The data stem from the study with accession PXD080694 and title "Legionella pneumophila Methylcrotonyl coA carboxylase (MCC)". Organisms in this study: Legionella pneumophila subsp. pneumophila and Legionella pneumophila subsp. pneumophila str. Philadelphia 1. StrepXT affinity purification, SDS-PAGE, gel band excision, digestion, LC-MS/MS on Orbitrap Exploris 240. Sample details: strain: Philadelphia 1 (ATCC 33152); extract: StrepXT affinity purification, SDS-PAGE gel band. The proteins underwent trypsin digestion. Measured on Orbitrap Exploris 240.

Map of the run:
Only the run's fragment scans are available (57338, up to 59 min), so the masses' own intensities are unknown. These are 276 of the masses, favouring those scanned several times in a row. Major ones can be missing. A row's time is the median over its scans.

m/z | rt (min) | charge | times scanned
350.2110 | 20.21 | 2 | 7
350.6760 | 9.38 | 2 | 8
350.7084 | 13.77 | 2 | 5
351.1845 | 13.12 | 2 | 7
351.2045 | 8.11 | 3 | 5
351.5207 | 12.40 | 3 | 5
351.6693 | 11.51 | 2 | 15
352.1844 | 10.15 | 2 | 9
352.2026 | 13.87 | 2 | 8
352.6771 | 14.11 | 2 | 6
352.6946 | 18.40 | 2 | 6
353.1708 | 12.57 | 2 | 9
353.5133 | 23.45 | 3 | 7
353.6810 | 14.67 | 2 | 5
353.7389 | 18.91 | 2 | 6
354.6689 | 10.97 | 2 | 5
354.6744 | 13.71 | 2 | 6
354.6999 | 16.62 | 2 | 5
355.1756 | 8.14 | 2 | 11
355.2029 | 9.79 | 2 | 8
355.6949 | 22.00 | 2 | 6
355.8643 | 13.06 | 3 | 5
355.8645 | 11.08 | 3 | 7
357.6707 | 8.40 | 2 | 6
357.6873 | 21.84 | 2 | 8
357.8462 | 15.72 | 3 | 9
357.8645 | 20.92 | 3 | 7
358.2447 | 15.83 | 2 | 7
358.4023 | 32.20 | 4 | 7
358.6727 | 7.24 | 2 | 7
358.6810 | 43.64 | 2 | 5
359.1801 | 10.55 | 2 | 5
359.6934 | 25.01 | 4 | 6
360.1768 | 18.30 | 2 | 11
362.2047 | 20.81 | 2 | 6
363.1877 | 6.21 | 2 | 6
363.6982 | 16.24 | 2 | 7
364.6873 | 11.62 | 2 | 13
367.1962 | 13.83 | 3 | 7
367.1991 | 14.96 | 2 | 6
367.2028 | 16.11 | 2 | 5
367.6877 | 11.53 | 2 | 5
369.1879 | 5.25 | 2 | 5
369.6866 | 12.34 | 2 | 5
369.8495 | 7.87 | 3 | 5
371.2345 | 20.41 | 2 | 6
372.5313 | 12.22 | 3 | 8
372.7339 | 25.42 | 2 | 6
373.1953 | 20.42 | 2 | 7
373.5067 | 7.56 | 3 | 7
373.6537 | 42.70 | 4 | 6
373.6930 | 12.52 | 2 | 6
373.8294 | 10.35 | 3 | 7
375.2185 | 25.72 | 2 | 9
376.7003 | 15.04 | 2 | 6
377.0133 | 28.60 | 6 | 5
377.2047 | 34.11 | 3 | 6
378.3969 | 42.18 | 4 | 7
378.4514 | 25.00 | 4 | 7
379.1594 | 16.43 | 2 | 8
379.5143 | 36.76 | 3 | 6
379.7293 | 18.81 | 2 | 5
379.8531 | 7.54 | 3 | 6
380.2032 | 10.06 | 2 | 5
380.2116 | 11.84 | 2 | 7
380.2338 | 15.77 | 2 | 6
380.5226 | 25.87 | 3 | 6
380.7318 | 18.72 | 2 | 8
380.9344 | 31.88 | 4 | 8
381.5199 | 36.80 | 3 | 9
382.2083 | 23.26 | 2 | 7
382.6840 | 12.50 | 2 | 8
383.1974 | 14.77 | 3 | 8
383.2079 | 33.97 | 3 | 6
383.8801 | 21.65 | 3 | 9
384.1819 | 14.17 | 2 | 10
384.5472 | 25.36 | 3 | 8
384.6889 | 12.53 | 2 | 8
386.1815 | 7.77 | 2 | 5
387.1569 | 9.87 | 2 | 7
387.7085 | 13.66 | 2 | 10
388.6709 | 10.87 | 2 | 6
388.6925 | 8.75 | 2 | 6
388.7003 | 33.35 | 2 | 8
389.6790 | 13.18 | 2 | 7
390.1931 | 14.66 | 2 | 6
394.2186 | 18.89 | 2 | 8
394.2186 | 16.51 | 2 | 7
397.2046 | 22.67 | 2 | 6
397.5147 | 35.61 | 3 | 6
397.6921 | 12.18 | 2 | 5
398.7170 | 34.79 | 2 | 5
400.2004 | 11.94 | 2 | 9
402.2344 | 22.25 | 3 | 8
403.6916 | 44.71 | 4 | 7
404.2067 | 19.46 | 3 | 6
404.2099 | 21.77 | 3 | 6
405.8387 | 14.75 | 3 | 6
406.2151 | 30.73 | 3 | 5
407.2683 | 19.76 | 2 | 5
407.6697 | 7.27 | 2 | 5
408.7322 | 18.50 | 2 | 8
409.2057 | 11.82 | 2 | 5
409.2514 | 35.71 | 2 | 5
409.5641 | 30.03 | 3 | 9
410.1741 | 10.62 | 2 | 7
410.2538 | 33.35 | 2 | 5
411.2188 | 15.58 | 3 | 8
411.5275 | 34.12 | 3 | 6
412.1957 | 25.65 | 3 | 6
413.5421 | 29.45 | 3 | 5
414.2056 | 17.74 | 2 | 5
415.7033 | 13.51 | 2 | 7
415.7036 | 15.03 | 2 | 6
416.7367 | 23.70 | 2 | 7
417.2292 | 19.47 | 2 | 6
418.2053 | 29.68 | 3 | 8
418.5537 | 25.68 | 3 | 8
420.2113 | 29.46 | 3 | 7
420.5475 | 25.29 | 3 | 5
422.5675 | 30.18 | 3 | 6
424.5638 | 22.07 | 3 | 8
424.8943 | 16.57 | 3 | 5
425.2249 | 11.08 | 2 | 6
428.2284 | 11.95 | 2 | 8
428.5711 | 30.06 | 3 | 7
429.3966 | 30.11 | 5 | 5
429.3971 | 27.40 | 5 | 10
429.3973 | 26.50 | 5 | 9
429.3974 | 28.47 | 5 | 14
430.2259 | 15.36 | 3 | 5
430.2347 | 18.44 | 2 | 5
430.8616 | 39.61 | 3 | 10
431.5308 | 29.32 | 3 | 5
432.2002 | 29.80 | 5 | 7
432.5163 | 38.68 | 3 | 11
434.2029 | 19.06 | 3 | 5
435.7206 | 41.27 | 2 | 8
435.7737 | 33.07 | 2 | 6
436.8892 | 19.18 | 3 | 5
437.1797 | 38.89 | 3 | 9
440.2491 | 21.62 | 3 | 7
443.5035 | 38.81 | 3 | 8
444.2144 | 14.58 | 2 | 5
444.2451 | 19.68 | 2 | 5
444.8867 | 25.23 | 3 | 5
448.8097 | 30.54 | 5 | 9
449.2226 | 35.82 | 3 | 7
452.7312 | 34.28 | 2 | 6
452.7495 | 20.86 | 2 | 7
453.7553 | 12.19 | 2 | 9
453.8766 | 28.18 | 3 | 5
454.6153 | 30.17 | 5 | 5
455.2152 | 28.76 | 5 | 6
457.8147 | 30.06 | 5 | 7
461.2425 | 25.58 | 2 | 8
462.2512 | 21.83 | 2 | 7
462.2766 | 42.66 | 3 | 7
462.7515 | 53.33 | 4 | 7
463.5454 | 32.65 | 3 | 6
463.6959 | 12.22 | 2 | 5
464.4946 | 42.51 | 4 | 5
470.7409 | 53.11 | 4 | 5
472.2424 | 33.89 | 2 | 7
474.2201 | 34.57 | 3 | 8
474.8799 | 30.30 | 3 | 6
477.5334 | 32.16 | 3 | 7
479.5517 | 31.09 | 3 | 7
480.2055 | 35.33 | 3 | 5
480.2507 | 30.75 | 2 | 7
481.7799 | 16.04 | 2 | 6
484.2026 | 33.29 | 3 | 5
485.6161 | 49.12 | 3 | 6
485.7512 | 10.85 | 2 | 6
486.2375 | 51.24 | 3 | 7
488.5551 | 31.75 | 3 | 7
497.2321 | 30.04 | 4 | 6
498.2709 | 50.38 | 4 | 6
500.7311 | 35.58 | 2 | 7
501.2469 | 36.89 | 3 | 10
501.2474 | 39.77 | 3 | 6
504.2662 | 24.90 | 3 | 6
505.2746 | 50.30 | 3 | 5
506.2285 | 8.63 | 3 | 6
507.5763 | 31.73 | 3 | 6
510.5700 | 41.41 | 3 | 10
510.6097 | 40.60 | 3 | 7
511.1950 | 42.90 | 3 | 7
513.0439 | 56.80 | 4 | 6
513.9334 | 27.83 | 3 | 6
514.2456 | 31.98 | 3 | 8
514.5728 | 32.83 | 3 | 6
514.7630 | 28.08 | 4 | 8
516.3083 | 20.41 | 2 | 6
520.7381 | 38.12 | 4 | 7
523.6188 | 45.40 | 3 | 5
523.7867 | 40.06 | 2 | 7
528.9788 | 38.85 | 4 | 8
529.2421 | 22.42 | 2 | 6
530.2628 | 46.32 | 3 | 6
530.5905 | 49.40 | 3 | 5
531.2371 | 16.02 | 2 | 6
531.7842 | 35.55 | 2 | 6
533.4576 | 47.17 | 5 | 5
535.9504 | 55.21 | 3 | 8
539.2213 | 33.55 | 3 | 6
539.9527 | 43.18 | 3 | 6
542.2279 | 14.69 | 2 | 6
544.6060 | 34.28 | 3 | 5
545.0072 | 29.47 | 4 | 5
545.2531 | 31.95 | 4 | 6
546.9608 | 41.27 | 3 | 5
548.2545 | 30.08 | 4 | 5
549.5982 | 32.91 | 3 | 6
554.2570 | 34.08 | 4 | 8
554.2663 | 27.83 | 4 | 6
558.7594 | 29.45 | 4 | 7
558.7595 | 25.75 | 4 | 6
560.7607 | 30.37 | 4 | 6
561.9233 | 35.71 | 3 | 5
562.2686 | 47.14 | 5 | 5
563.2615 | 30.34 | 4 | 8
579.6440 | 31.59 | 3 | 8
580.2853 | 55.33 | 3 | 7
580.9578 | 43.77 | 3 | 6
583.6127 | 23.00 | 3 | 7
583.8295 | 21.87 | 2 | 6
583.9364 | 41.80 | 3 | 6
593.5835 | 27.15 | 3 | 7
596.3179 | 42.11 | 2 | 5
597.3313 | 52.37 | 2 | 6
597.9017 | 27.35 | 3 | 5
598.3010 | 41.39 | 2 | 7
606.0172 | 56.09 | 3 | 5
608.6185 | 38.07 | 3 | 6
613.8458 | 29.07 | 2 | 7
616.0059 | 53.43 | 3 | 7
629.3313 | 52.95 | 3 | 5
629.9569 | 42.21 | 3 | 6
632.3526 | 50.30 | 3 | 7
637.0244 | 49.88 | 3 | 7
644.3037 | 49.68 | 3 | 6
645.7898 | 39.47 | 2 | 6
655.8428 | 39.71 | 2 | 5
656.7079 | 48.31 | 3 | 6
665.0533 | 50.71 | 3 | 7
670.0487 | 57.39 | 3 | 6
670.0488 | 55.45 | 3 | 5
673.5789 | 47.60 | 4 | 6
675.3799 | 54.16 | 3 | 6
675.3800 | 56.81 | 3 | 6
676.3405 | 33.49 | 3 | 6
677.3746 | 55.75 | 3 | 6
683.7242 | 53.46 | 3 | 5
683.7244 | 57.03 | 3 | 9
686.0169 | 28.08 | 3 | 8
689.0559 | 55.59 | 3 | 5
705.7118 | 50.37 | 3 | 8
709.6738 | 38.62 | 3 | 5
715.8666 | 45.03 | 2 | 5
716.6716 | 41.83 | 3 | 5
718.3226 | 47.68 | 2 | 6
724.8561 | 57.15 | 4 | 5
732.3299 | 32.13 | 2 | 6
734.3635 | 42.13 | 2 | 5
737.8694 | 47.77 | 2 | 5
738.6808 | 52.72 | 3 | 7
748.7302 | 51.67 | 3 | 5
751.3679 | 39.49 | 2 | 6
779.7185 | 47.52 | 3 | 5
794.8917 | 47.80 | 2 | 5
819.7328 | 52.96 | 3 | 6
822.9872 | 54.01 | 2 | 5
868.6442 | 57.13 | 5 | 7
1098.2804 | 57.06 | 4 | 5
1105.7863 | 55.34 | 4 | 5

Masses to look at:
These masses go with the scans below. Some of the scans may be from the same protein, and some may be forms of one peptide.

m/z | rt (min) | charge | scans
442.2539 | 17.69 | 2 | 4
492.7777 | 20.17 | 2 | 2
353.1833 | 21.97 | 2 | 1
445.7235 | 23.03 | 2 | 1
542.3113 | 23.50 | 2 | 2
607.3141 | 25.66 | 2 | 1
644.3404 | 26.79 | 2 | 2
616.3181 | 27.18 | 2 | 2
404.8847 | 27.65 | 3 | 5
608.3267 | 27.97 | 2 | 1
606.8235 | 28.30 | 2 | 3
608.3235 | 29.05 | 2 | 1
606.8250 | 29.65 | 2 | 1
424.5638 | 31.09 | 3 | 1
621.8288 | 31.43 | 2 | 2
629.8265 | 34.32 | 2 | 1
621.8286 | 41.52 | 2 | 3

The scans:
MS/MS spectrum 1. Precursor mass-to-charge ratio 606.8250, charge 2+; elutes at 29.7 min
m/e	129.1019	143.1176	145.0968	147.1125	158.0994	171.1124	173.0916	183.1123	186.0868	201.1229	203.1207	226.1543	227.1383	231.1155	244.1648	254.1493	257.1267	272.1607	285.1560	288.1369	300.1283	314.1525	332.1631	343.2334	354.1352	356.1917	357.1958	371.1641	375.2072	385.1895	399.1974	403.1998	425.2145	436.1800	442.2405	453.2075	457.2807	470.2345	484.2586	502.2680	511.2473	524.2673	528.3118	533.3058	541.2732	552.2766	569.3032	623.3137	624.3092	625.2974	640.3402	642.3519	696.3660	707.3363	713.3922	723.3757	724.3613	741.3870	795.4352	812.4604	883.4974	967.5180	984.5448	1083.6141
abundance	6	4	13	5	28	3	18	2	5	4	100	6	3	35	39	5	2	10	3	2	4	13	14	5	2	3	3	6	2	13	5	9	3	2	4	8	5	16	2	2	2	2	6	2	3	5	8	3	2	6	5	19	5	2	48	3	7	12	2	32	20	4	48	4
Potential peptides: no reliable match

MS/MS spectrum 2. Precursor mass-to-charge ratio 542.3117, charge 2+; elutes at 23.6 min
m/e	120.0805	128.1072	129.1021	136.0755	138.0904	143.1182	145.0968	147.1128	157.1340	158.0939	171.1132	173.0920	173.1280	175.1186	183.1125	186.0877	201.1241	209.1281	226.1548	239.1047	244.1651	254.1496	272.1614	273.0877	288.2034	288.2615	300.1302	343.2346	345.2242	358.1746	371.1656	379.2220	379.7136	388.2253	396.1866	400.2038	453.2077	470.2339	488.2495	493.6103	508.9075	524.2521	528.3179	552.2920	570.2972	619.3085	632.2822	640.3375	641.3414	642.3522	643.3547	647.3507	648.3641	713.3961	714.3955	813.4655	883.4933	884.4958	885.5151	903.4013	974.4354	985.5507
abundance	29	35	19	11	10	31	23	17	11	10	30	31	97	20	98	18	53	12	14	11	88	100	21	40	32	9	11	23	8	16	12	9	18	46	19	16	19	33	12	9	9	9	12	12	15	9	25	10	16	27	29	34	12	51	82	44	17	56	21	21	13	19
Potential peptides:
1. VTAVANANVPK | confident, 99%
Assignments: y1-H2O+ at 129.1021, y1+ at 147.1128, a2+ at 173.1280, b2-H2O+ at 183.1125, b2+ at 201.1241, y2-H2O+ at 226.1548, y2+ at 244.1651, b3-H2O+ at 254.1496, b3+ at 272.1614, internal-NAN at 300.1302, y3+ at 343.2346, internal-ANAN at 371.1656, y5+ at 528.3179, y6+ at 642.3522, y7+ at 713.3961, y9+ at 883.4933

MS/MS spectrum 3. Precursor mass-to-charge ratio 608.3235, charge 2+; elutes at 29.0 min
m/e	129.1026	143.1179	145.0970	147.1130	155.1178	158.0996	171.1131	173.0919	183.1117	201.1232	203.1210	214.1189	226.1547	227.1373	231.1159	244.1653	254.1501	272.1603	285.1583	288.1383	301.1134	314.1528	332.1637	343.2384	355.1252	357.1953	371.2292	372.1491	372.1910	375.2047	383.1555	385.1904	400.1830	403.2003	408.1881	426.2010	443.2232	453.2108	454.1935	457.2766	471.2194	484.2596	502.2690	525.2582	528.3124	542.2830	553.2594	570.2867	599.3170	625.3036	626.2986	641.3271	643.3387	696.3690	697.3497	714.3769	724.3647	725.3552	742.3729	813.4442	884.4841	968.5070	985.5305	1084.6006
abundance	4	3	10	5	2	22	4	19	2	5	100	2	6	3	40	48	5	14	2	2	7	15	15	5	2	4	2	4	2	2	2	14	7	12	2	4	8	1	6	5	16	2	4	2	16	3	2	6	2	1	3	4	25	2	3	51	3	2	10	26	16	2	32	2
Relative to scan 2, the neutral mass is about 132.02 Da heavier. Shared peaks include scan 2's y1+, y2+ and y5+.
Potential peptides:
1. MVTAVAN[Deamidated]ANVPK | confident, 99%
Assignments: y1-H2O+ at 129.1026, internal-AV-CO at 143.1179, internal-TA-CO at 145.0970, y1+ at 147.1130, internal-AV at 171.1131, internal-TA at 173.0919, internal-VT-H2O at 183.1117, internal-VT at 201.1232, a2+ at 203.1210, internal-NV at 214.1189, y2-H2O+ at 226.1547, y2-NH3+ at 227.1373, b2+ at 231.1159, y2+ at 244.1653, internal-VTA-H2O at 254.1501, internal-VTA at 272.1603, internal-N[Deamidated]AN at 301.1134, b3-H2O+ at 314.1528, b3+ at 332.1637, internal-VTAV at 371.2292, internal-AN[Deamidated]AN at 372.1491, a4+ at 375.2047, b4-H2O+ at 385.1904, internal-N[Deamidated]ANV at 400.1830, b4+ at 403.2003, y4+ at 457.2766, b5-H2O+ at 484.2596, b5+ at 502.2690, y5+ at 528.3124, p-H2O++ at 599.3170, y6+ at 643.3387, y7-NH3+ at 697.3497, y7+ at 714.3769, y8+ at 813.4442, y9+ at 884.4841, y10-NH3+ at 968.5070, y10+ at 985.5305, y11+ at 1084.6006

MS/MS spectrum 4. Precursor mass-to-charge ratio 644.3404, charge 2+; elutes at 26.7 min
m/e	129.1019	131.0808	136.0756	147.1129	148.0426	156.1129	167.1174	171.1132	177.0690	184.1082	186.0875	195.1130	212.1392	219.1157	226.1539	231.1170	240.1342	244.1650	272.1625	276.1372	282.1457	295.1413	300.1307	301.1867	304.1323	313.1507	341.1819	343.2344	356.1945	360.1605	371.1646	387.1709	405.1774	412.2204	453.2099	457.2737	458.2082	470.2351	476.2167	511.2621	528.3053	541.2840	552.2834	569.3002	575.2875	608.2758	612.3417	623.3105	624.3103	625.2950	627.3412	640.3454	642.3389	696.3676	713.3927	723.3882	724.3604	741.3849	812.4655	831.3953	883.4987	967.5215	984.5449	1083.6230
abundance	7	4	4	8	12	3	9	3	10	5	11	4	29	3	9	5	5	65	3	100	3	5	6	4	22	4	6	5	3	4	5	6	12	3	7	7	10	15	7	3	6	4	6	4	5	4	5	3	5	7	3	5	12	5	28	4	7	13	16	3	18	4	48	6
Against scan 3, this peptide measures about 72.03 Da heavier. Shared peaks include that scan's y1+, y2+, y4+ and y5+.
Potential peptides:
1. [Carbamidomethyl]-M[Oxidation]VTAVANANVPK | probable, 85%
Assignments: y1-H2O+ at 129.1019, y1+ at 147.1129, internal-AV at 171.1132, a1+ at 177.0690, internal-AN at 186.0875, y2-H2O+ at 226.1539, b2-CH4SO+ at 240.1342, y2+ at 244.1650, internal-VTA at 272.1625, a2+ at 276.1372, internal-NAN at 300.1307, b2+ at 304.1323, b3-CH4SO+ at 341.1819, y3+ at 343.2344, internal-AVAN at 356.1945, internal-ANAN at 371.1646, b3-H2O+ at 387.1709, b3+ at 405.1774, b4-CH4SO+ at 412.2204, y4+ at 457.2737, b4-H2O+ at 458.2082, b4+ at 476.2167, y5+ at 528.3053, b5+ at 575.2875, p-CH4SO++ at 612.3417, y7-NH3+ at 696.3676, y7+ at 713.3927, y8+ at 812.4655, b8+ at 831.3953, y9+ at 883.4987, y10-NH3+ at 967.5215, y10+ at 984.5449, y11+ at 1083.6230

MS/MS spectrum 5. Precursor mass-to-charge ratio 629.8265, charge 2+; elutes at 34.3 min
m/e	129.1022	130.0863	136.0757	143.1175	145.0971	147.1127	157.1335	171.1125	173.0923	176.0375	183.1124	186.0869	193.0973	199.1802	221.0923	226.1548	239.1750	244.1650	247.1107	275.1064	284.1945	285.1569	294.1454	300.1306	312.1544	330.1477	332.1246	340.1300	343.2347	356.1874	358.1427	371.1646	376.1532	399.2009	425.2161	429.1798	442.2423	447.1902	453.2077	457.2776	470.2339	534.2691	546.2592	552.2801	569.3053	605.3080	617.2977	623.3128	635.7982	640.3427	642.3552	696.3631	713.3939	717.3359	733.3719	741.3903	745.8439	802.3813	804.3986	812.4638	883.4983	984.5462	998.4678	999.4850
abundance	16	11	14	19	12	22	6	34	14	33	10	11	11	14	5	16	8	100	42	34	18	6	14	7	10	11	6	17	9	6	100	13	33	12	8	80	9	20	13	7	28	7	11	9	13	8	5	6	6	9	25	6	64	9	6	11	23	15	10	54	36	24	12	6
Compared with scan 4, this peptide measures about 29.03 Da lighter. The peaks in common include that scan's y1+, y2+, y3+, y4+, y7+, y8+, y9+ and y10+. Moved by the same mass: scan 4's b2+ to 275.1064, b3+ to 376.1532, b4+ to 447.1902, b5+ to 546.2592, b8+ to 802.3813.
Potential peptides:
1. [Formyl]-M[Oxidation]VTAVANANVPK | probable, 90%
Assignments: y1-H2O+ at 129.1022, y1-NH3+ at 130.0863, internal-AV-CO at 143.1175, internal-TA-CO at 145.0971, y1+ at 147.1127, internal-AV at 171.1125, internal-TA at 173.0923, b1+ at 176.0375, internal-AN at 186.0869, y2-H2O+ at 226.1548, y2+ at 244.1650, a2+ at 247.1107, b2+ at 275.1064, internal-VAN at 285.1569, internal-NAN at 300.1306, b3-CH4SO+ at 312.1544, y3+ at 343.2347, b3-H2O+ at 358.1427, internal-ANAN at 371.1646, b3+ at 376.1532, internal-NANV at 399.2009, b4-H2O+ at 429.1798, b4+ at 447.1902, y4+ at 457.2776, b5+ at 546.2592, b6+ at 617.2977, y6+ at 642.3552, y7-NH3+ at 696.3631, y7+ at 713.3939, b8+ at 802.3813, y8+ at 812.4638, y9+ at 883.4983, y10+ at 984.5462, b10-NH3+ at 998.4678

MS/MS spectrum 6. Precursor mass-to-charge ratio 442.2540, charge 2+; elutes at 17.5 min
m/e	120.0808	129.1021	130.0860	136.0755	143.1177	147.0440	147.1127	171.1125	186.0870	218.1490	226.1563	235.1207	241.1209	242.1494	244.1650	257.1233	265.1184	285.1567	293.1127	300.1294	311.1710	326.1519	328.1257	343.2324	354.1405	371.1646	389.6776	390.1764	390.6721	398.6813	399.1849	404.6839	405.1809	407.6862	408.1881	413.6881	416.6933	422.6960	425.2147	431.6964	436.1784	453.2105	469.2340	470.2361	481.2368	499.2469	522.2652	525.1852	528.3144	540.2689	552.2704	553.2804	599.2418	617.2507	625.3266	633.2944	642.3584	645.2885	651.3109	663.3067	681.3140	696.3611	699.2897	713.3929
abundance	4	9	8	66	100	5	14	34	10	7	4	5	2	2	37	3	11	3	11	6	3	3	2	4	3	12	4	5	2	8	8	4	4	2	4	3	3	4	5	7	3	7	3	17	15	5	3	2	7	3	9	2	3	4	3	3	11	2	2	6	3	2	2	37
Against scan 2, this peptide measures about 200.12 Da lighter. Recurring here: scan 2's y1+, y2+, y3+, y5+, y6+ and y7+.
Potential peptides:
1. AVANANVPK | confident, 98%
Assignments: y1-H2O+ at 129.1021, y1-NH3+ at 130.0860, a2+ at 143.1177, y1+ at 147.1127, b2+ at 171.1125, internal-AN at 186.0870, y2-H2O+ at 226.1563, b3+ at 242.1494, y2+ at 244.1650, internal-ANA at 257.1233, internal-VAN at 285.1567, internal-NAN at 300.1294, internal-NVP at 311.1710, y3+ at 343.2324, internal-ANAN at 371.1646, y5+ at 528.3144, y6-NH3+ at 625.3266, y6+ at 642.3584, y7-NH3+ at 696.3611, y7+ at 713.3929

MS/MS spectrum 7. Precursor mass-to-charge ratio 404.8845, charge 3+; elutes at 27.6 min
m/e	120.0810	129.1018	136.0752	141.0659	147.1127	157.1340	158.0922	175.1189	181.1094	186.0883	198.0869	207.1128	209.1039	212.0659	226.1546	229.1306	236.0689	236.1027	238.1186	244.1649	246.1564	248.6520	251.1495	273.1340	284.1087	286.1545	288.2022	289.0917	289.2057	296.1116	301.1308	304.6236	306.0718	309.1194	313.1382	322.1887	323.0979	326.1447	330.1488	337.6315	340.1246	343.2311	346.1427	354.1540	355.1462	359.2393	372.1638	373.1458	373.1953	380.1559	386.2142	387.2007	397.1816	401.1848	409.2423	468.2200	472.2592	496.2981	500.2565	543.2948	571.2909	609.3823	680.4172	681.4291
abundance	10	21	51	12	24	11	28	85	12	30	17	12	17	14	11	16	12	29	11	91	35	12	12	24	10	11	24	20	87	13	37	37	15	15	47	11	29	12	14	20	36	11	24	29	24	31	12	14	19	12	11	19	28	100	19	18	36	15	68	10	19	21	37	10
Relative to scan 4, the neutral mass is about 75.03 Da lighter. The peaks in common include that scan's y1+, y2+ and y3+. Moved by the same mass: scan 4's b3+ to 330.1488, b4+ to 401.1848, b5+ to 500.2565.
Potential peptides:
1. M[Oxidation]VT[Dehydrated]AVANANVPK | likely, 80%
Assignments: y1-H2O+ at 129.1018, y1+ at 147.1127, y2-H2O+ at 226.1546, y2+ at 244.1649, b3+ at 330.1488, y3+ at 343.2311, b4+ at 401.1848, a5+ at 472.2592, b5+ at 500.2565, a6+ at 543.2948, b6+ at 571.2909

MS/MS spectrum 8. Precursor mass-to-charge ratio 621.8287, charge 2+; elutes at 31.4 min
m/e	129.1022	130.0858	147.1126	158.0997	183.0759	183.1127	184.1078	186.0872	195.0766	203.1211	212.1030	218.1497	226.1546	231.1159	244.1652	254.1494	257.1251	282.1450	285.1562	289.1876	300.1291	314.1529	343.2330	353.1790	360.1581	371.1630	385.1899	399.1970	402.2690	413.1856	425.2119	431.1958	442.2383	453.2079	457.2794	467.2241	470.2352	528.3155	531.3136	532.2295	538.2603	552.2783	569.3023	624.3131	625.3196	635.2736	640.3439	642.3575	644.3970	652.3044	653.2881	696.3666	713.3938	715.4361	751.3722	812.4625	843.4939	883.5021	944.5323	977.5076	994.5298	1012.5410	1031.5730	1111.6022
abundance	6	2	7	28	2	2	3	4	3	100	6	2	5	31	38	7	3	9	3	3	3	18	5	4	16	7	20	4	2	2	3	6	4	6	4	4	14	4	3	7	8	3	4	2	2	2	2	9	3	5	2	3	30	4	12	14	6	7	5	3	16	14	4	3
Relative to scan 5, this peptide measures about 16.00 Da lighter. Recurring here: scan 5's y1+, y2+, y3+, y4+, y6+, y7+, y8+ and y9+. Moved by the same mass: scan 5's b3+ to 360.1581, b4+ to 431.1958.
Potential peptides:
1. MVT[Formyl]AVANANVPK | probable, 90%
Assignments: y1-H2O+ at 129.1022, y1-NH3+ at 130.0858, y1+ at 147.1126, internal-AN at 186.0872, a2+ at 203.1211, y2-H2O+ at 226.1546, b2+ at 231.1159, y2+ at 244.1652, internal-ANA at 257.1251, internal-VAN at 285.1562, internal-NAN at 300.1291, y3+ at 343.2330, b3+ at 360.1581, internal-NANV at 399.1970, b4-H2O+ at 413.1856, b4+ at 431.1958, y4+ at 457.2794, y5+ at 528.3155, y6+ at 642.3575, y7-NH3+ at 696.3666, y7+ at 713.3938, y8+ at 812.4625, y9+ at 883.5021, y10-H2O+ at 994.5298, y10+ at 1012.5410, y11+ at 1111.6022

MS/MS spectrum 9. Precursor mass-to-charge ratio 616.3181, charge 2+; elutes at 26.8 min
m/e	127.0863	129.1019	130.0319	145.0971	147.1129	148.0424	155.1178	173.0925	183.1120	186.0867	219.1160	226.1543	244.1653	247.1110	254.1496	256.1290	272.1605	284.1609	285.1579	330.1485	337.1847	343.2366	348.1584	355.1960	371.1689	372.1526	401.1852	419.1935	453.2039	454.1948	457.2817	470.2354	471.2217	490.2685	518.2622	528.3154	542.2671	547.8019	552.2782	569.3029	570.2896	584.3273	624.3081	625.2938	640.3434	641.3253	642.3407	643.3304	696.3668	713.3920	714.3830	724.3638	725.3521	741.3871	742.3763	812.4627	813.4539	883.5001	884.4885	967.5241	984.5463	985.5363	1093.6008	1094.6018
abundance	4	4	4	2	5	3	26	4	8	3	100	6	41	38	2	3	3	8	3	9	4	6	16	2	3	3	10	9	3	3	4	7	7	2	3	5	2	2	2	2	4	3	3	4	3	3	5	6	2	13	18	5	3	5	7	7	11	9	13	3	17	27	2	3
Compared with scan 3, this peptide measures about 15.99 Da heavier. The peaks in common include that scan's y2+, y4+, y5+, y6+, y7+, y8+, y9+ and y10+. Moved by the same mass: that scan's b2+ to 247.1110, b3+ to 348.1584, b4+ to 419.1935, b5+ to 518.2622.
Potential peptides:
1. M[Oxidation]VTAVAN[Deamidated]ANVPK | confident, 99%
Assignments: y1-H2O+ at 129.1019, internal-TA-CO at 145.0971, y1+ at 147.1129, internal-TA at 173.0925, b2-CH4SO+ at 183.1120, internal-AN at 186.0867, a2+ at 219.1160, y2-H2O+ at 226.1543, y2+ at 244.1653, b2+ at 247.1110, internal-VTA-H2O at 254.1496, internal-VTA at 272.1605, b3-CH4SO+ at 284.1609, internal-ANV at 285.1579, b3-H2O+ at 330.1485, y3+ at 343.2366, b3+ at 348.1584, b4-CH4SO+ at 355.1960, internal-AN[Deamidated]AN at 372.1526, b4-H2O+ at 401.1852, b4+ at 419.1935, y4+ at 457.2817, a5+ at 490.2685, b5+ at 518.2622, y5+ at 528.3154, p-CH4SO++ at 584.3273, y6+ at 643.3304, y7+ at 714.3830, y8+ at 813.4539, y9+ at 884.4885, y10-H2O+ at 967.5241, y10+ at 985.5363

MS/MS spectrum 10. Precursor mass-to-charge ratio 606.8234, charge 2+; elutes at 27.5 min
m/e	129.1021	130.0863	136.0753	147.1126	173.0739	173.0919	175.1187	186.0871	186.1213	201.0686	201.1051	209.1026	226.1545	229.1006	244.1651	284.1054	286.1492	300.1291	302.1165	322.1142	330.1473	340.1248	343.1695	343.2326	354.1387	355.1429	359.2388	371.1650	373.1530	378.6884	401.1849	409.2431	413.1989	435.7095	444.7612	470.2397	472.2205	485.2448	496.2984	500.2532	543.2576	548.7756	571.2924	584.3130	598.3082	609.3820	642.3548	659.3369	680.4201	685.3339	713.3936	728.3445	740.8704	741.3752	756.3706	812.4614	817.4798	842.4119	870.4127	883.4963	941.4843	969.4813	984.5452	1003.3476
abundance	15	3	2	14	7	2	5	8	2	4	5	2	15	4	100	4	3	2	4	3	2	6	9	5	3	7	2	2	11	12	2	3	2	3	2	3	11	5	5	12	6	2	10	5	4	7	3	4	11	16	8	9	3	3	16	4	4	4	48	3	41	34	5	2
Potential peptides: unknown

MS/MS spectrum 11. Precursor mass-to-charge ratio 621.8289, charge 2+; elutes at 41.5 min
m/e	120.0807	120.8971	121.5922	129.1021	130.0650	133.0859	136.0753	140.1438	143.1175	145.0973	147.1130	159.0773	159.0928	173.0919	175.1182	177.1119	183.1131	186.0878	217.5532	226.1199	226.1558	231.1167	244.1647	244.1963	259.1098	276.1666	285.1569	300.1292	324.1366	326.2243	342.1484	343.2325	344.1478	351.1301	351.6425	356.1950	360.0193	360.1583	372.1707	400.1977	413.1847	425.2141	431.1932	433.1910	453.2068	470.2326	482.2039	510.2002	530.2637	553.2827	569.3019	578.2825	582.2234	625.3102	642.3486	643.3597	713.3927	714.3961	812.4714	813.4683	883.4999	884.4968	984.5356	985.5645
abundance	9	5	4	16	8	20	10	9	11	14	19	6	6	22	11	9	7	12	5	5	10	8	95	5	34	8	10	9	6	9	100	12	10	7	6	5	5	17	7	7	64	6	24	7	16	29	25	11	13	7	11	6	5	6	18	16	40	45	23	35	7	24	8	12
The same precursor as scan 8, but 10 min later. A modification may sit on another residue here, which would move the fragments between the two sites. Recurring here: scan 8's b4+, y1+, y2+, y3+, y6+, y7+, y8+ and y9+.
Potential peptides:
1. [Formyl]-MVTAVANANVPK | probable, 90%
Assignments: y1-H2O+ at 129.1021, internal-TA-CO at 145.0973, y1+ at 147.1130, internal-TA at 173.0919, internal-AN at 186.0878, y2-H2O+ at 226.1558, a2+ at 231.1167, y2+ at 244.1647, b2+ at 259.1098, internal-VAN at 285.1569, internal-NAN at 300.1292, b3-H2O+ at 342.1484, y3+ at 343.2325, internal-AVAN at 356.1950, b3+ at 360.1583, b4-H2O+ at 413.1847, b4+ at 431.1932, b5+ at 530.2637, y6+ at 642.3486, y7+ at 713.3927, y8+ at 812.4714, y9+ at 883.4999, y10+ at 984.5356

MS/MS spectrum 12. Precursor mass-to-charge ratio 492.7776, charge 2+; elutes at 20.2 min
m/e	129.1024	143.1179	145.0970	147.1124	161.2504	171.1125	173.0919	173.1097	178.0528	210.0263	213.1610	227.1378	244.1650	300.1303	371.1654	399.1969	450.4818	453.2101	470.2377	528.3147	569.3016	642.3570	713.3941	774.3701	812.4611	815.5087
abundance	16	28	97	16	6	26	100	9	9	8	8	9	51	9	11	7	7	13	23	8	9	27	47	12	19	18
Compared with scan 2, this peptide measures about 99.07 Da lighter. Recurring here: scan 2's y1+, y2+, y5+, y6+ and y7+. Shifted by that mass: that scan's b3+ to 173.0919 (b2+ here).
Potential peptides:
1. TAVANANVPK | confident, 99%
Assignments: y1-H2O+ at 129.1024, internal-AV-CO at 143.1179, a2+ at 145.0970, y1+ at 147.1124, internal-AV at 171.1125, b2+ at 173.0919, y2-NH3+ at 227.1378, y2+ at 244.1650, internal-NAN at 300.1303, internal-ANAN at 371.1654, internal-NANV at 399.1969, y5+ at 528.3147, y6+ at 642.3570, y7+ at 713.3941, y8+ at 812.4611

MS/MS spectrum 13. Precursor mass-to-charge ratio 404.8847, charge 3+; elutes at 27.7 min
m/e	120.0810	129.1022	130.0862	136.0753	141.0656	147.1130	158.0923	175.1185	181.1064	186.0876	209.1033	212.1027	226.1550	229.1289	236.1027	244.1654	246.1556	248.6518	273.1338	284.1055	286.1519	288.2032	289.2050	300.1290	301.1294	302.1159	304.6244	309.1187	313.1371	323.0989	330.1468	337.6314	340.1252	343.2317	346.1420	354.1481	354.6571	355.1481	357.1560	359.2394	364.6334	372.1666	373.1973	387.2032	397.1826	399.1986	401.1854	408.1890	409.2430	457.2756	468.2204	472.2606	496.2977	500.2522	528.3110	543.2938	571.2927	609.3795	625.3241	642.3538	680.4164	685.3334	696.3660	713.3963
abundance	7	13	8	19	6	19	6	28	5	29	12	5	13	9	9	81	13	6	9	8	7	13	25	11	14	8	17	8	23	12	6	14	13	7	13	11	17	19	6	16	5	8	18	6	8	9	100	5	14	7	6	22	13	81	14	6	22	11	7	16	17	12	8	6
Compared with scan 4, this peptide measures about 75.03 Da lighter. Recurring here: scan 4's y1+, y2+, y3+, y4+, y5+ and y7+. Shifted by that mass: that scan's b3+ to 330.1468, b4+ to 401.1854, b5+ to 500.2522.
Potential peptides:
1. M[Oxidation]VT[Dehydrated]AVANANVPK | probable, 85%
Assignments: y1-H2O+ at 129.1022, y1-NH3+ at 130.0862, y1+ at 147.1130, y2-H2O+ at 226.1550, y2+ at 244.1654, internal-NAN at 300.1290, b3+ at 330.1468, y3+ at 343.2317, internal-NANV at 399.1986, b4+ at 401.1854, y4+ at 457.2756, a5+ at 472.2606, b5+ at 500.2522, y5+ at 528.3110, a6+ at 543.2938, b6+ at 571.2927, y6-NH3+ at 625.3241, y6+ at 642.3538, b7+ at 685.3334, y7-NH3+ at 696.3660, y7+ at 713.3963

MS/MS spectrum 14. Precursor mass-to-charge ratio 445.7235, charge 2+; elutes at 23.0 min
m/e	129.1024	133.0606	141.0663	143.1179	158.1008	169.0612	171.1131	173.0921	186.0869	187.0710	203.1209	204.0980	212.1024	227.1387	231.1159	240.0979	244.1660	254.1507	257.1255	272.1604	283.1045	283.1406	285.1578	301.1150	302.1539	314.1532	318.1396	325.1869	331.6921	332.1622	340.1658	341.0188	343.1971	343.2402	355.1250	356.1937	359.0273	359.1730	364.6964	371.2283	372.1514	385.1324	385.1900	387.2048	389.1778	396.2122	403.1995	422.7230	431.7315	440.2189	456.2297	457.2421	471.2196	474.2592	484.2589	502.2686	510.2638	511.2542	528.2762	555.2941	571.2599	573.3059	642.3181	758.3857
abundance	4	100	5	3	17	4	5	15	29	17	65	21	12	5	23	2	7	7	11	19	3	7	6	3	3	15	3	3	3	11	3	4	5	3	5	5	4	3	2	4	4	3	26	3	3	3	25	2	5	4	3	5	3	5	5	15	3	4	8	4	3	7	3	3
Against scan 3, the neutral mass is about 325.20 Da lighter. Shared peaks include scan 3's b2+, b3+, b4+ and b5+. Moved by the same mass: scan 3's y6+ to 318.1396 (y3+ here), y7+ to 389.1778 (y4+ here).
Potential peptides:
1. MVTAVANAN | confident, 99%
Assignments: y1+ at 133.0606, internal-AV-CO at 143.1179, internal-AV at 171.1131, internal-TA at 173.0921, y2-H2O+ at 186.0869, y2-NH3+ at 187.0710, a2+ at 203.1209, y2+ at 204.0980, b2+ at 231.1159, internal-VTA-H2O at 254.1507, internal-ANA at 257.1255, internal-VTA at 272.1604, internal-VAN at 285.1578, y3-NH3+ at 301.1150, b3-H2O+ at 314.1532, y3+ at 318.1396, b3+ at 332.1622, internal-TAVA at 343.1971, internal-AVAN at 356.1937, internal-VTAV at 371.2283, y4-NH3+ at 372.1514, b4-H2O+ at 385.1900, y4+ at 389.1778, b4+ at 403.1995, y5-NH3+ at 471.2196, b5-H2O+ at 484.2589, b5+ at 502.2686, b6-H2O+ at 555.2941, b6+ at 573.3059, y7-H2O+ at 642.3181, b8+ at 758.3857

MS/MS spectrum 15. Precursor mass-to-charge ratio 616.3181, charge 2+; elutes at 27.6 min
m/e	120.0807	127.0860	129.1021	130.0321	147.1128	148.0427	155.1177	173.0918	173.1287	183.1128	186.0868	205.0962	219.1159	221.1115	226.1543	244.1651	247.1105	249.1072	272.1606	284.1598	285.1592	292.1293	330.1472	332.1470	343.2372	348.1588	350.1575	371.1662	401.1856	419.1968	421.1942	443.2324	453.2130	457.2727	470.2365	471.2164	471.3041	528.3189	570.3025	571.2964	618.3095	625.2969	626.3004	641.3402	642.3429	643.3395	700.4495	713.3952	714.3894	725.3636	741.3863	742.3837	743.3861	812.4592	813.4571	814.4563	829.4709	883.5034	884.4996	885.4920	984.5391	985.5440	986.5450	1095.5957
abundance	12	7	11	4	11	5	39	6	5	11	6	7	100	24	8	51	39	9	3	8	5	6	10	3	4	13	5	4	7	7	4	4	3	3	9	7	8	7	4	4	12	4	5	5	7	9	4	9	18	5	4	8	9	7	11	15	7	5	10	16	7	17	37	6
The same precursor as scan 9. The peaks in common include that scan's y3+, y4+, y5+, y6+, y7+, y8+, y9+ and y10+.
Potential peptides:
1. M[Oxidation]VTAVAN[Deamidated]ANVPK | probable, 95%
Assignments: y1-H2O+ at 129.1021, y1+ at 147.1128, internal-TA at 173.0918, b2-CH4SO+ at 183.1128, internal-AN at 186.0868, a2+ at 219.1159, y2-H2O+ at 226.1543, y2+ at 244.1651, b2+ at 247.1105, internal-VTA at 272.1606, b3-CH4SO+ at 284.1598, b3-H2O+ at 330.1472, y3+ at 343.2372, b3+ at 348.1588, b4-H2O+ at 401.1856, b4+ at 419.1968, y4+ at 457.2727, y5+ at 528.3189, b6-H2O+ at 571.2964, y6+ at 643.3395, y7+ at 714.3894, y8+ at 813.4571, y9+ at 884.4996, y10+ at 985.5440

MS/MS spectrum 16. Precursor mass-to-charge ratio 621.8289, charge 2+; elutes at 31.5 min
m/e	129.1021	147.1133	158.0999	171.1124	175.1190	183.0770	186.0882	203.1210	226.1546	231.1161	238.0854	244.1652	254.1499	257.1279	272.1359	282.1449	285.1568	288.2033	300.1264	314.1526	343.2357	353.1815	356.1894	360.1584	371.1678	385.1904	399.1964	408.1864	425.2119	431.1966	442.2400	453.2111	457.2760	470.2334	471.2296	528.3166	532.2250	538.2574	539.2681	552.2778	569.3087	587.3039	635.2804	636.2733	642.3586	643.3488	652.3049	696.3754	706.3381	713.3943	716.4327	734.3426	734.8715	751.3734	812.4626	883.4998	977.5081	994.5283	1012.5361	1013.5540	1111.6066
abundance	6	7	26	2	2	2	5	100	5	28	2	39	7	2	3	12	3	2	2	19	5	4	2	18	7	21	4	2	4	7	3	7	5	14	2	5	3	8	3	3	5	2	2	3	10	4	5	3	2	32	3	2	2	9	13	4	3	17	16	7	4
The same precursor as scan 11, but 10 min earlier. A modification may sit on another residue here, which would move the fragments between the two sites. The peaks in common include that scan's b4+, y1+, y2+, y3+, y6+, y7+, y8+ and y9+.
Potential peptides:
1. MVT[Formyl]AVANANVPK | probable, 90%
Assignments: y1-H2O+ at 129.1021, y1+ at 147.1133, internal-AV at 171.1124, internal-AN at 186.0882, a2+ at 203.1210, y2-H2O+ at 226.1546, b2+ at 231.1161, y2+ at 244.1652, internal-VAN at 285.1568, y3+ at 343.2357, b3+ at 360.1584, internal-ANAN at 371.1678, internal-NANV at 399.1964, b4+ at 431.1966, y4+ at 457.2760, y5+ at 528.3166, y6+ at 642.3586, y7-NH3+ at 696.3754, y7+ at 713.3943, y8+ at 812.4626, y9+ at 883.4998, y10-H2O+ at 994.5283, y10+ at 1012.5361, y11+ at 1111.6066

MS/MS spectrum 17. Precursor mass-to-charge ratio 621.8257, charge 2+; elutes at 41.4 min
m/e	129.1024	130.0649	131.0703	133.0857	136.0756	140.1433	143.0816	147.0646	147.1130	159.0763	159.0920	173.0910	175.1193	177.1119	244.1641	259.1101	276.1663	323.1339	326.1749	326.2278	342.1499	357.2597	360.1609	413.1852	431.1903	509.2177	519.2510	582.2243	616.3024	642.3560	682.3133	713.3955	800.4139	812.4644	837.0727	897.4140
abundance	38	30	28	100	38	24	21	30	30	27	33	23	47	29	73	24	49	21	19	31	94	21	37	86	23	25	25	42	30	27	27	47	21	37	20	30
The same precursor as scan 8, but 10 min later. A modification may sit on another residue here, which would move the fragments between the two sites. The peaks in common include that scan's b3+, b4+, y1+, y2+, y6+, y7+ and y8+.
Potential peptides:
1. [Formyl]-MVTAVANANVPK | probable, 90%
Assignments: y1-H2O+ at 129.1024, y1+ at 147.1130, y2+ at 244.1641, b2+ at 259.1101, b3-H2O+ at 342.1499, b3+ at 360.1609, b4-H2O+ at 413.1852, b4+ at 431.1903, y6+ at 642.3560, y7+ at 713.3955, y8+ at 812.4644

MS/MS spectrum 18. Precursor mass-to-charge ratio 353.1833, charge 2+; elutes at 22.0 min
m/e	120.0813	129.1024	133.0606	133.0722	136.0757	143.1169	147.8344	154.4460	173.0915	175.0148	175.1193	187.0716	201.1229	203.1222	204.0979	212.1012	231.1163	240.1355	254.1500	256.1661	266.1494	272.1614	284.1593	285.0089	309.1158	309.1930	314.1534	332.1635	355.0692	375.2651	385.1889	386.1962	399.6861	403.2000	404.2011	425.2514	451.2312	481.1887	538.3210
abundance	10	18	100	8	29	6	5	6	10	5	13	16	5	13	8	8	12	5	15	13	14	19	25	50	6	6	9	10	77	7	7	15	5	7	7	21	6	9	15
Against scan 14, this peptide measures about 185.08 Da lighter. Shared peaks include scan 14's b2+, b3+, b4+, y1+ and y2+.
Potential peptides:
1. MVTAVAN | confident, 98%
Assignments: y1+ at 133.0606, y2-NH3+ at 187.0716, a2+ at 203.1222, y2+ at 204.0979, b2+ at 231.1163, internal-VTA-H2O at 254.1500, internal-VTA at 272.1614, b3-H2O+ at 314.1534, b3+ at 332.1635, b4-H2O+ at 385.1889, b4+ at 403.2000

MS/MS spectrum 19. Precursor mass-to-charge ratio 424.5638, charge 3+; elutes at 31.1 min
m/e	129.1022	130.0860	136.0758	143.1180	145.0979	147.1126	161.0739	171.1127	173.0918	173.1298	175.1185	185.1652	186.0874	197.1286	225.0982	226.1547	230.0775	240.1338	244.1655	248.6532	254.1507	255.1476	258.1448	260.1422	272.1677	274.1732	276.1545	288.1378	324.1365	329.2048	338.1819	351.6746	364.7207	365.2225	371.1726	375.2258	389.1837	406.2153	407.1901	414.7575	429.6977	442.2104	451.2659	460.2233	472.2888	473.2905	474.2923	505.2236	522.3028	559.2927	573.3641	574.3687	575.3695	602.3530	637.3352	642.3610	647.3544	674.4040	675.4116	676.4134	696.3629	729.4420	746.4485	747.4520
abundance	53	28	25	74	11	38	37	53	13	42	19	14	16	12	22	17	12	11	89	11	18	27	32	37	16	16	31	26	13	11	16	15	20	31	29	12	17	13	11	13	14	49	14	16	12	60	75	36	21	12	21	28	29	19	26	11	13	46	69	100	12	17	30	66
Against scan 4, this peptide measures about 16.00 Da lighter. Recurring here: that scan's y1+ and y2+. Shifted by that mass: that scan's b2+ to 288.1378, b3+ to 389.1837, b4+ to 460.2233, b5+ to 559.2927.
Potential peptides:
1. [Carbamidomethyl]-MVTAVANANVPK | likely, 75%
Assignments: y1-H2O+ at 129.1022, y1-NH3+ at 130.0860, y1+ at 147.1126, a1+ at 161.0739, y2-H2O+ at 226.1547, y2+ at 244.1655, a2+ at 260.1422, b2+ at 288.1378, b3-H2O+ at 371.1726, b3+ at 389.1837, b4-H2O+ at 442.2104, b4+ at 460.2233, b5+ at 559.2927, y6+ at 642.3610, y7-NH3+ at 696.3629

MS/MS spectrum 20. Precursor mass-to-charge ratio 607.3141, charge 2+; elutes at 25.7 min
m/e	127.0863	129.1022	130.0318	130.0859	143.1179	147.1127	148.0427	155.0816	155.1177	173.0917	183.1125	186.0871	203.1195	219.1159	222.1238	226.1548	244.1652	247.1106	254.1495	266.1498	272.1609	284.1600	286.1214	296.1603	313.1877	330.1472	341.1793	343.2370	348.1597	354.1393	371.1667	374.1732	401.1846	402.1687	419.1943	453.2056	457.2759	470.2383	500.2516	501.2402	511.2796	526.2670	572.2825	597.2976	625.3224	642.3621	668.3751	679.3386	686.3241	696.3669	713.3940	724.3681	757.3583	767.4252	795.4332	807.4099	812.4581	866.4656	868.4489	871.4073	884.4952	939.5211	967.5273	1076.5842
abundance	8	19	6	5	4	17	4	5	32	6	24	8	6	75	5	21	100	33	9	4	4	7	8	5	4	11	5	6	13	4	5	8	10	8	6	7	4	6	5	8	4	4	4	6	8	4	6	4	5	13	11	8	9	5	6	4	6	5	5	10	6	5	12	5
Potential peptides: no confident match

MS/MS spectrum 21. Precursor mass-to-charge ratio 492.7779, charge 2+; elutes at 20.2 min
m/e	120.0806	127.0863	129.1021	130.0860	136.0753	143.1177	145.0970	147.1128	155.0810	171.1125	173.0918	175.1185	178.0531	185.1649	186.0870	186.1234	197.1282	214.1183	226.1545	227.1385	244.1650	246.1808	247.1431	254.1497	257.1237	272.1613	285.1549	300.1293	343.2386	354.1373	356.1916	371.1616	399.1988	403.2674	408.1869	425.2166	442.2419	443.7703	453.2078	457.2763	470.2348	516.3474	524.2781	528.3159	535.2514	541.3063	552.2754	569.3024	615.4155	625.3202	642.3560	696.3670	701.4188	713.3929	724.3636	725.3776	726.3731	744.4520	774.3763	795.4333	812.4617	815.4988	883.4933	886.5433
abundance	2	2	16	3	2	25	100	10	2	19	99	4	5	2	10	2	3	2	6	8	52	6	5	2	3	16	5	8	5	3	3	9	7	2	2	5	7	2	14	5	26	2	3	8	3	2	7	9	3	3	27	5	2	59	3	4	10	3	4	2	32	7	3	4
Same precursor as scan 12 and at about the same time. Shared peaks include scan 12's b2+, y1+, y2+, y5+, y6+, y7+ and y8+.
Potential peptides:
1. TAVANANVPK | confident, 99%
Assignments: y1-H2O+ at 129.1021, y1-NH3+ at 130.0860, internal-AV-CO at 143.1177, a2+ at 145.0970, y1+ at 147.1128, b2-H2O+ at 155.0810, internal-AV at 171.1125, b2+ at 173.0918, internal-AN at 186.0870, internal-NV-CO at 186.1234, internal-VP at 197.1282, internal-NV at 214.1183, y2-H2O+ at 226.1545, y2-NH3+ at 227.1385, y2+ at 244.1650, b3-H2O+ at 254.1497, internal-ANA at 257.1237, b3+ at 272.1613, internal-VAN at 285.1549, internal-NAN at 300.1293, internal-AVAN at 356.1916, internal-NANV at 399.1988, y4+ at 457.2763, y5+ at 528.3159, y6+ at 642.3560, y7-NH3+ at 696.3670, y7+ at 713.3929, b8-NH3+ at 724.3636, y8-NH3+ at 795.4333, y8+ at 812.4617, y9+ at 883.4933

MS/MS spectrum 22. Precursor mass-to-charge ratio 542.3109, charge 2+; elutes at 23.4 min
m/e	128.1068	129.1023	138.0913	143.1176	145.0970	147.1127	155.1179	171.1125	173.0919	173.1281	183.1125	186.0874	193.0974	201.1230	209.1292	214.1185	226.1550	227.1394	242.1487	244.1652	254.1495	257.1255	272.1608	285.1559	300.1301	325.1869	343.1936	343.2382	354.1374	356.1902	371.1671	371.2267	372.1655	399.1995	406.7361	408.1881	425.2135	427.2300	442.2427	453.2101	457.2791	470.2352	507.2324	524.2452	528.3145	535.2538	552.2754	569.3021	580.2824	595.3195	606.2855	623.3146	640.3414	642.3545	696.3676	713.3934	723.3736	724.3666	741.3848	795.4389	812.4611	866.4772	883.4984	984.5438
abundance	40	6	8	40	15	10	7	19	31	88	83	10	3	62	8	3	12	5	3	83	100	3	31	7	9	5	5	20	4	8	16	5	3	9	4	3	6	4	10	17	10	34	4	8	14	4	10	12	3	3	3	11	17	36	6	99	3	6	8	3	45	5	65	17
Same precursor as scan 2 and at about the same time. The peaks in common include that scan's b3+, y1+, y2+, y3+, y5+, y6+, y7+ and y9+.
Potential peptides:
1. VTAVANANVPK | confident, 99%
Assignments: y1-H2O+ at 129.1023, internal-AV-CO at 143.1176, internal-TA-CO at 145.0970, y1+ at 147.1127, internal-AV at 171.1125, internal-TA at 173.0919, a2+ at 173.1281, b2-H2O+ at 183.1125, internal-AN at 186.0874, b2+ at 201.1230, internal-NV at 214.1185, y2-H2O+ at 226.1550, y2-NH3+ at 227.1394, internal-AVA at 242.1487, y2+ at 244.1652, b3-H2O+ at 254.1495, internal-ANA at 257.1255, b3+ at 272.1608, internal-VAN at 285.1559, internal-NAN at 300.1301, y3+ at 343.2382, internal-AVAN at 356.1902, internal-ANAN at 371.1671, b4+ at 371.2267, internal-NANV at 399.1995, y8++ at 406.7361, y4+ at 457.2791, y5+ at 528.3145, y6+ at 642.3545, y7-NH3+ at 696.3676, y7+ at 713.3934, b8-H2O+ at 723.3736, b8-NH3+ at 724.3666, b8+ at 741.3848, y8-NH3+ at 795.4389, y8+ at 812.4611, y9-NH3+ at 866.4772, y9+ at 883.4984, y10+ at 984.5438

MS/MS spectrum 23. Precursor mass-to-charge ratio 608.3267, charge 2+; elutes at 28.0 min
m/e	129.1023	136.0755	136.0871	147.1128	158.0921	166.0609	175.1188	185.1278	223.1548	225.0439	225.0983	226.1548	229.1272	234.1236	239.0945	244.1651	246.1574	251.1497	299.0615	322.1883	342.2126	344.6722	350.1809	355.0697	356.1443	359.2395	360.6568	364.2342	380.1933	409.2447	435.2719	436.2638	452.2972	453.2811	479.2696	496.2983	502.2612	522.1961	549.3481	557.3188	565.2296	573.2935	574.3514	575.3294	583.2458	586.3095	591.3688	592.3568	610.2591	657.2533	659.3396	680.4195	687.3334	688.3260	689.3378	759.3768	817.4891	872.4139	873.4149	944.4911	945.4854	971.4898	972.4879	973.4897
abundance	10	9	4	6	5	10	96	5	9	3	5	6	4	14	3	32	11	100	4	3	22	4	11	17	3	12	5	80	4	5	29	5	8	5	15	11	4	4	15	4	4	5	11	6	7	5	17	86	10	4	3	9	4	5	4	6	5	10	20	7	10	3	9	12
Potential peptides: unassigned

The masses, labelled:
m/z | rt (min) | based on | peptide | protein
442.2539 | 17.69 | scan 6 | AVANANVPK | Propionyl CoA carboxylase beta subunit (Q5ZUH1)
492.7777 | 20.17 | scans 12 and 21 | TAVANANVPK | Propionyl CoA carboxylase beta subunit (Q5ZUH1)
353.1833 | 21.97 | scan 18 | MVTAVAN | Propionyl CoA carboxylase beta subunit (Q5ZUH1)
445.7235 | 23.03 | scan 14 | MVTAVANAN | Propionyl CoA carboxylase beta subunit (Q5ZUH1)
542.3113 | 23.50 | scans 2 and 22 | VTAVANANVPK | Propionyl CoA carboxylase beta subunit (Q5ZUH1)
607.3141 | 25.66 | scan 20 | unknown | -
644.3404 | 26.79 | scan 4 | [Carbamidomethyl]-M[Oxidation]VTAVANANVPK | Propionyl CoA carboxylase beta subunit (Q5ZUH1)
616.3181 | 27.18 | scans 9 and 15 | M[Oxidation]VTAVAN[Deamidated]ANVPK | Propionyl CoA carboxylase beta subunit (Q5ZUH1)
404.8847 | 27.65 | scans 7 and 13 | M[Oxidation]VT[Dehydrated]AVANANVPK | Propionyl CoA carboxylase beta subunit (Q5ZUH1)
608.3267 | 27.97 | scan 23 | unknown | -
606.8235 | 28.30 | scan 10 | unknown | -
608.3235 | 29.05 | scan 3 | MVTAVAN[Deamidated]ANVPK | Propionyl CoA carboxylase beta subunit (Q5ZUH1)
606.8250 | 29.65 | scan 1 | unknown | -
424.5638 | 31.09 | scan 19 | [Carbamidomethyl]-MVTAVANANVPK (uncertain) | Propionyl CoA carboxylase beta subunit (Q5ZUH1), if the peptide is right
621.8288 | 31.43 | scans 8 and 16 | MVT[Formyl]AVANANVPK | Propionyl CoA carboxylase beta subunit (Q5ZUH1)
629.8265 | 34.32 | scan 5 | [Formyl]-M[Oxidation]VTAVANANVPK | Propionyl CoA carboxylase beta subunit (Q5ZUH1)
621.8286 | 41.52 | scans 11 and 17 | [Formyl]-MVTAVANANVPK | Propionyl CoA carboxylase beta subunit (Q5ZUH1)

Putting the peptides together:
- Scans 2, 3, 4, 5, 6, 8, 9, 11, 12, 13, 14, 15, 16, 17, 18, 21 and 22: 6 peptides of Propionyl CoA carboxylase beta subunit (lpg1827, Q5ZUH1). These scans cover residues 397-408 of its 535 residues. Scans 7 and 19 may belong here too.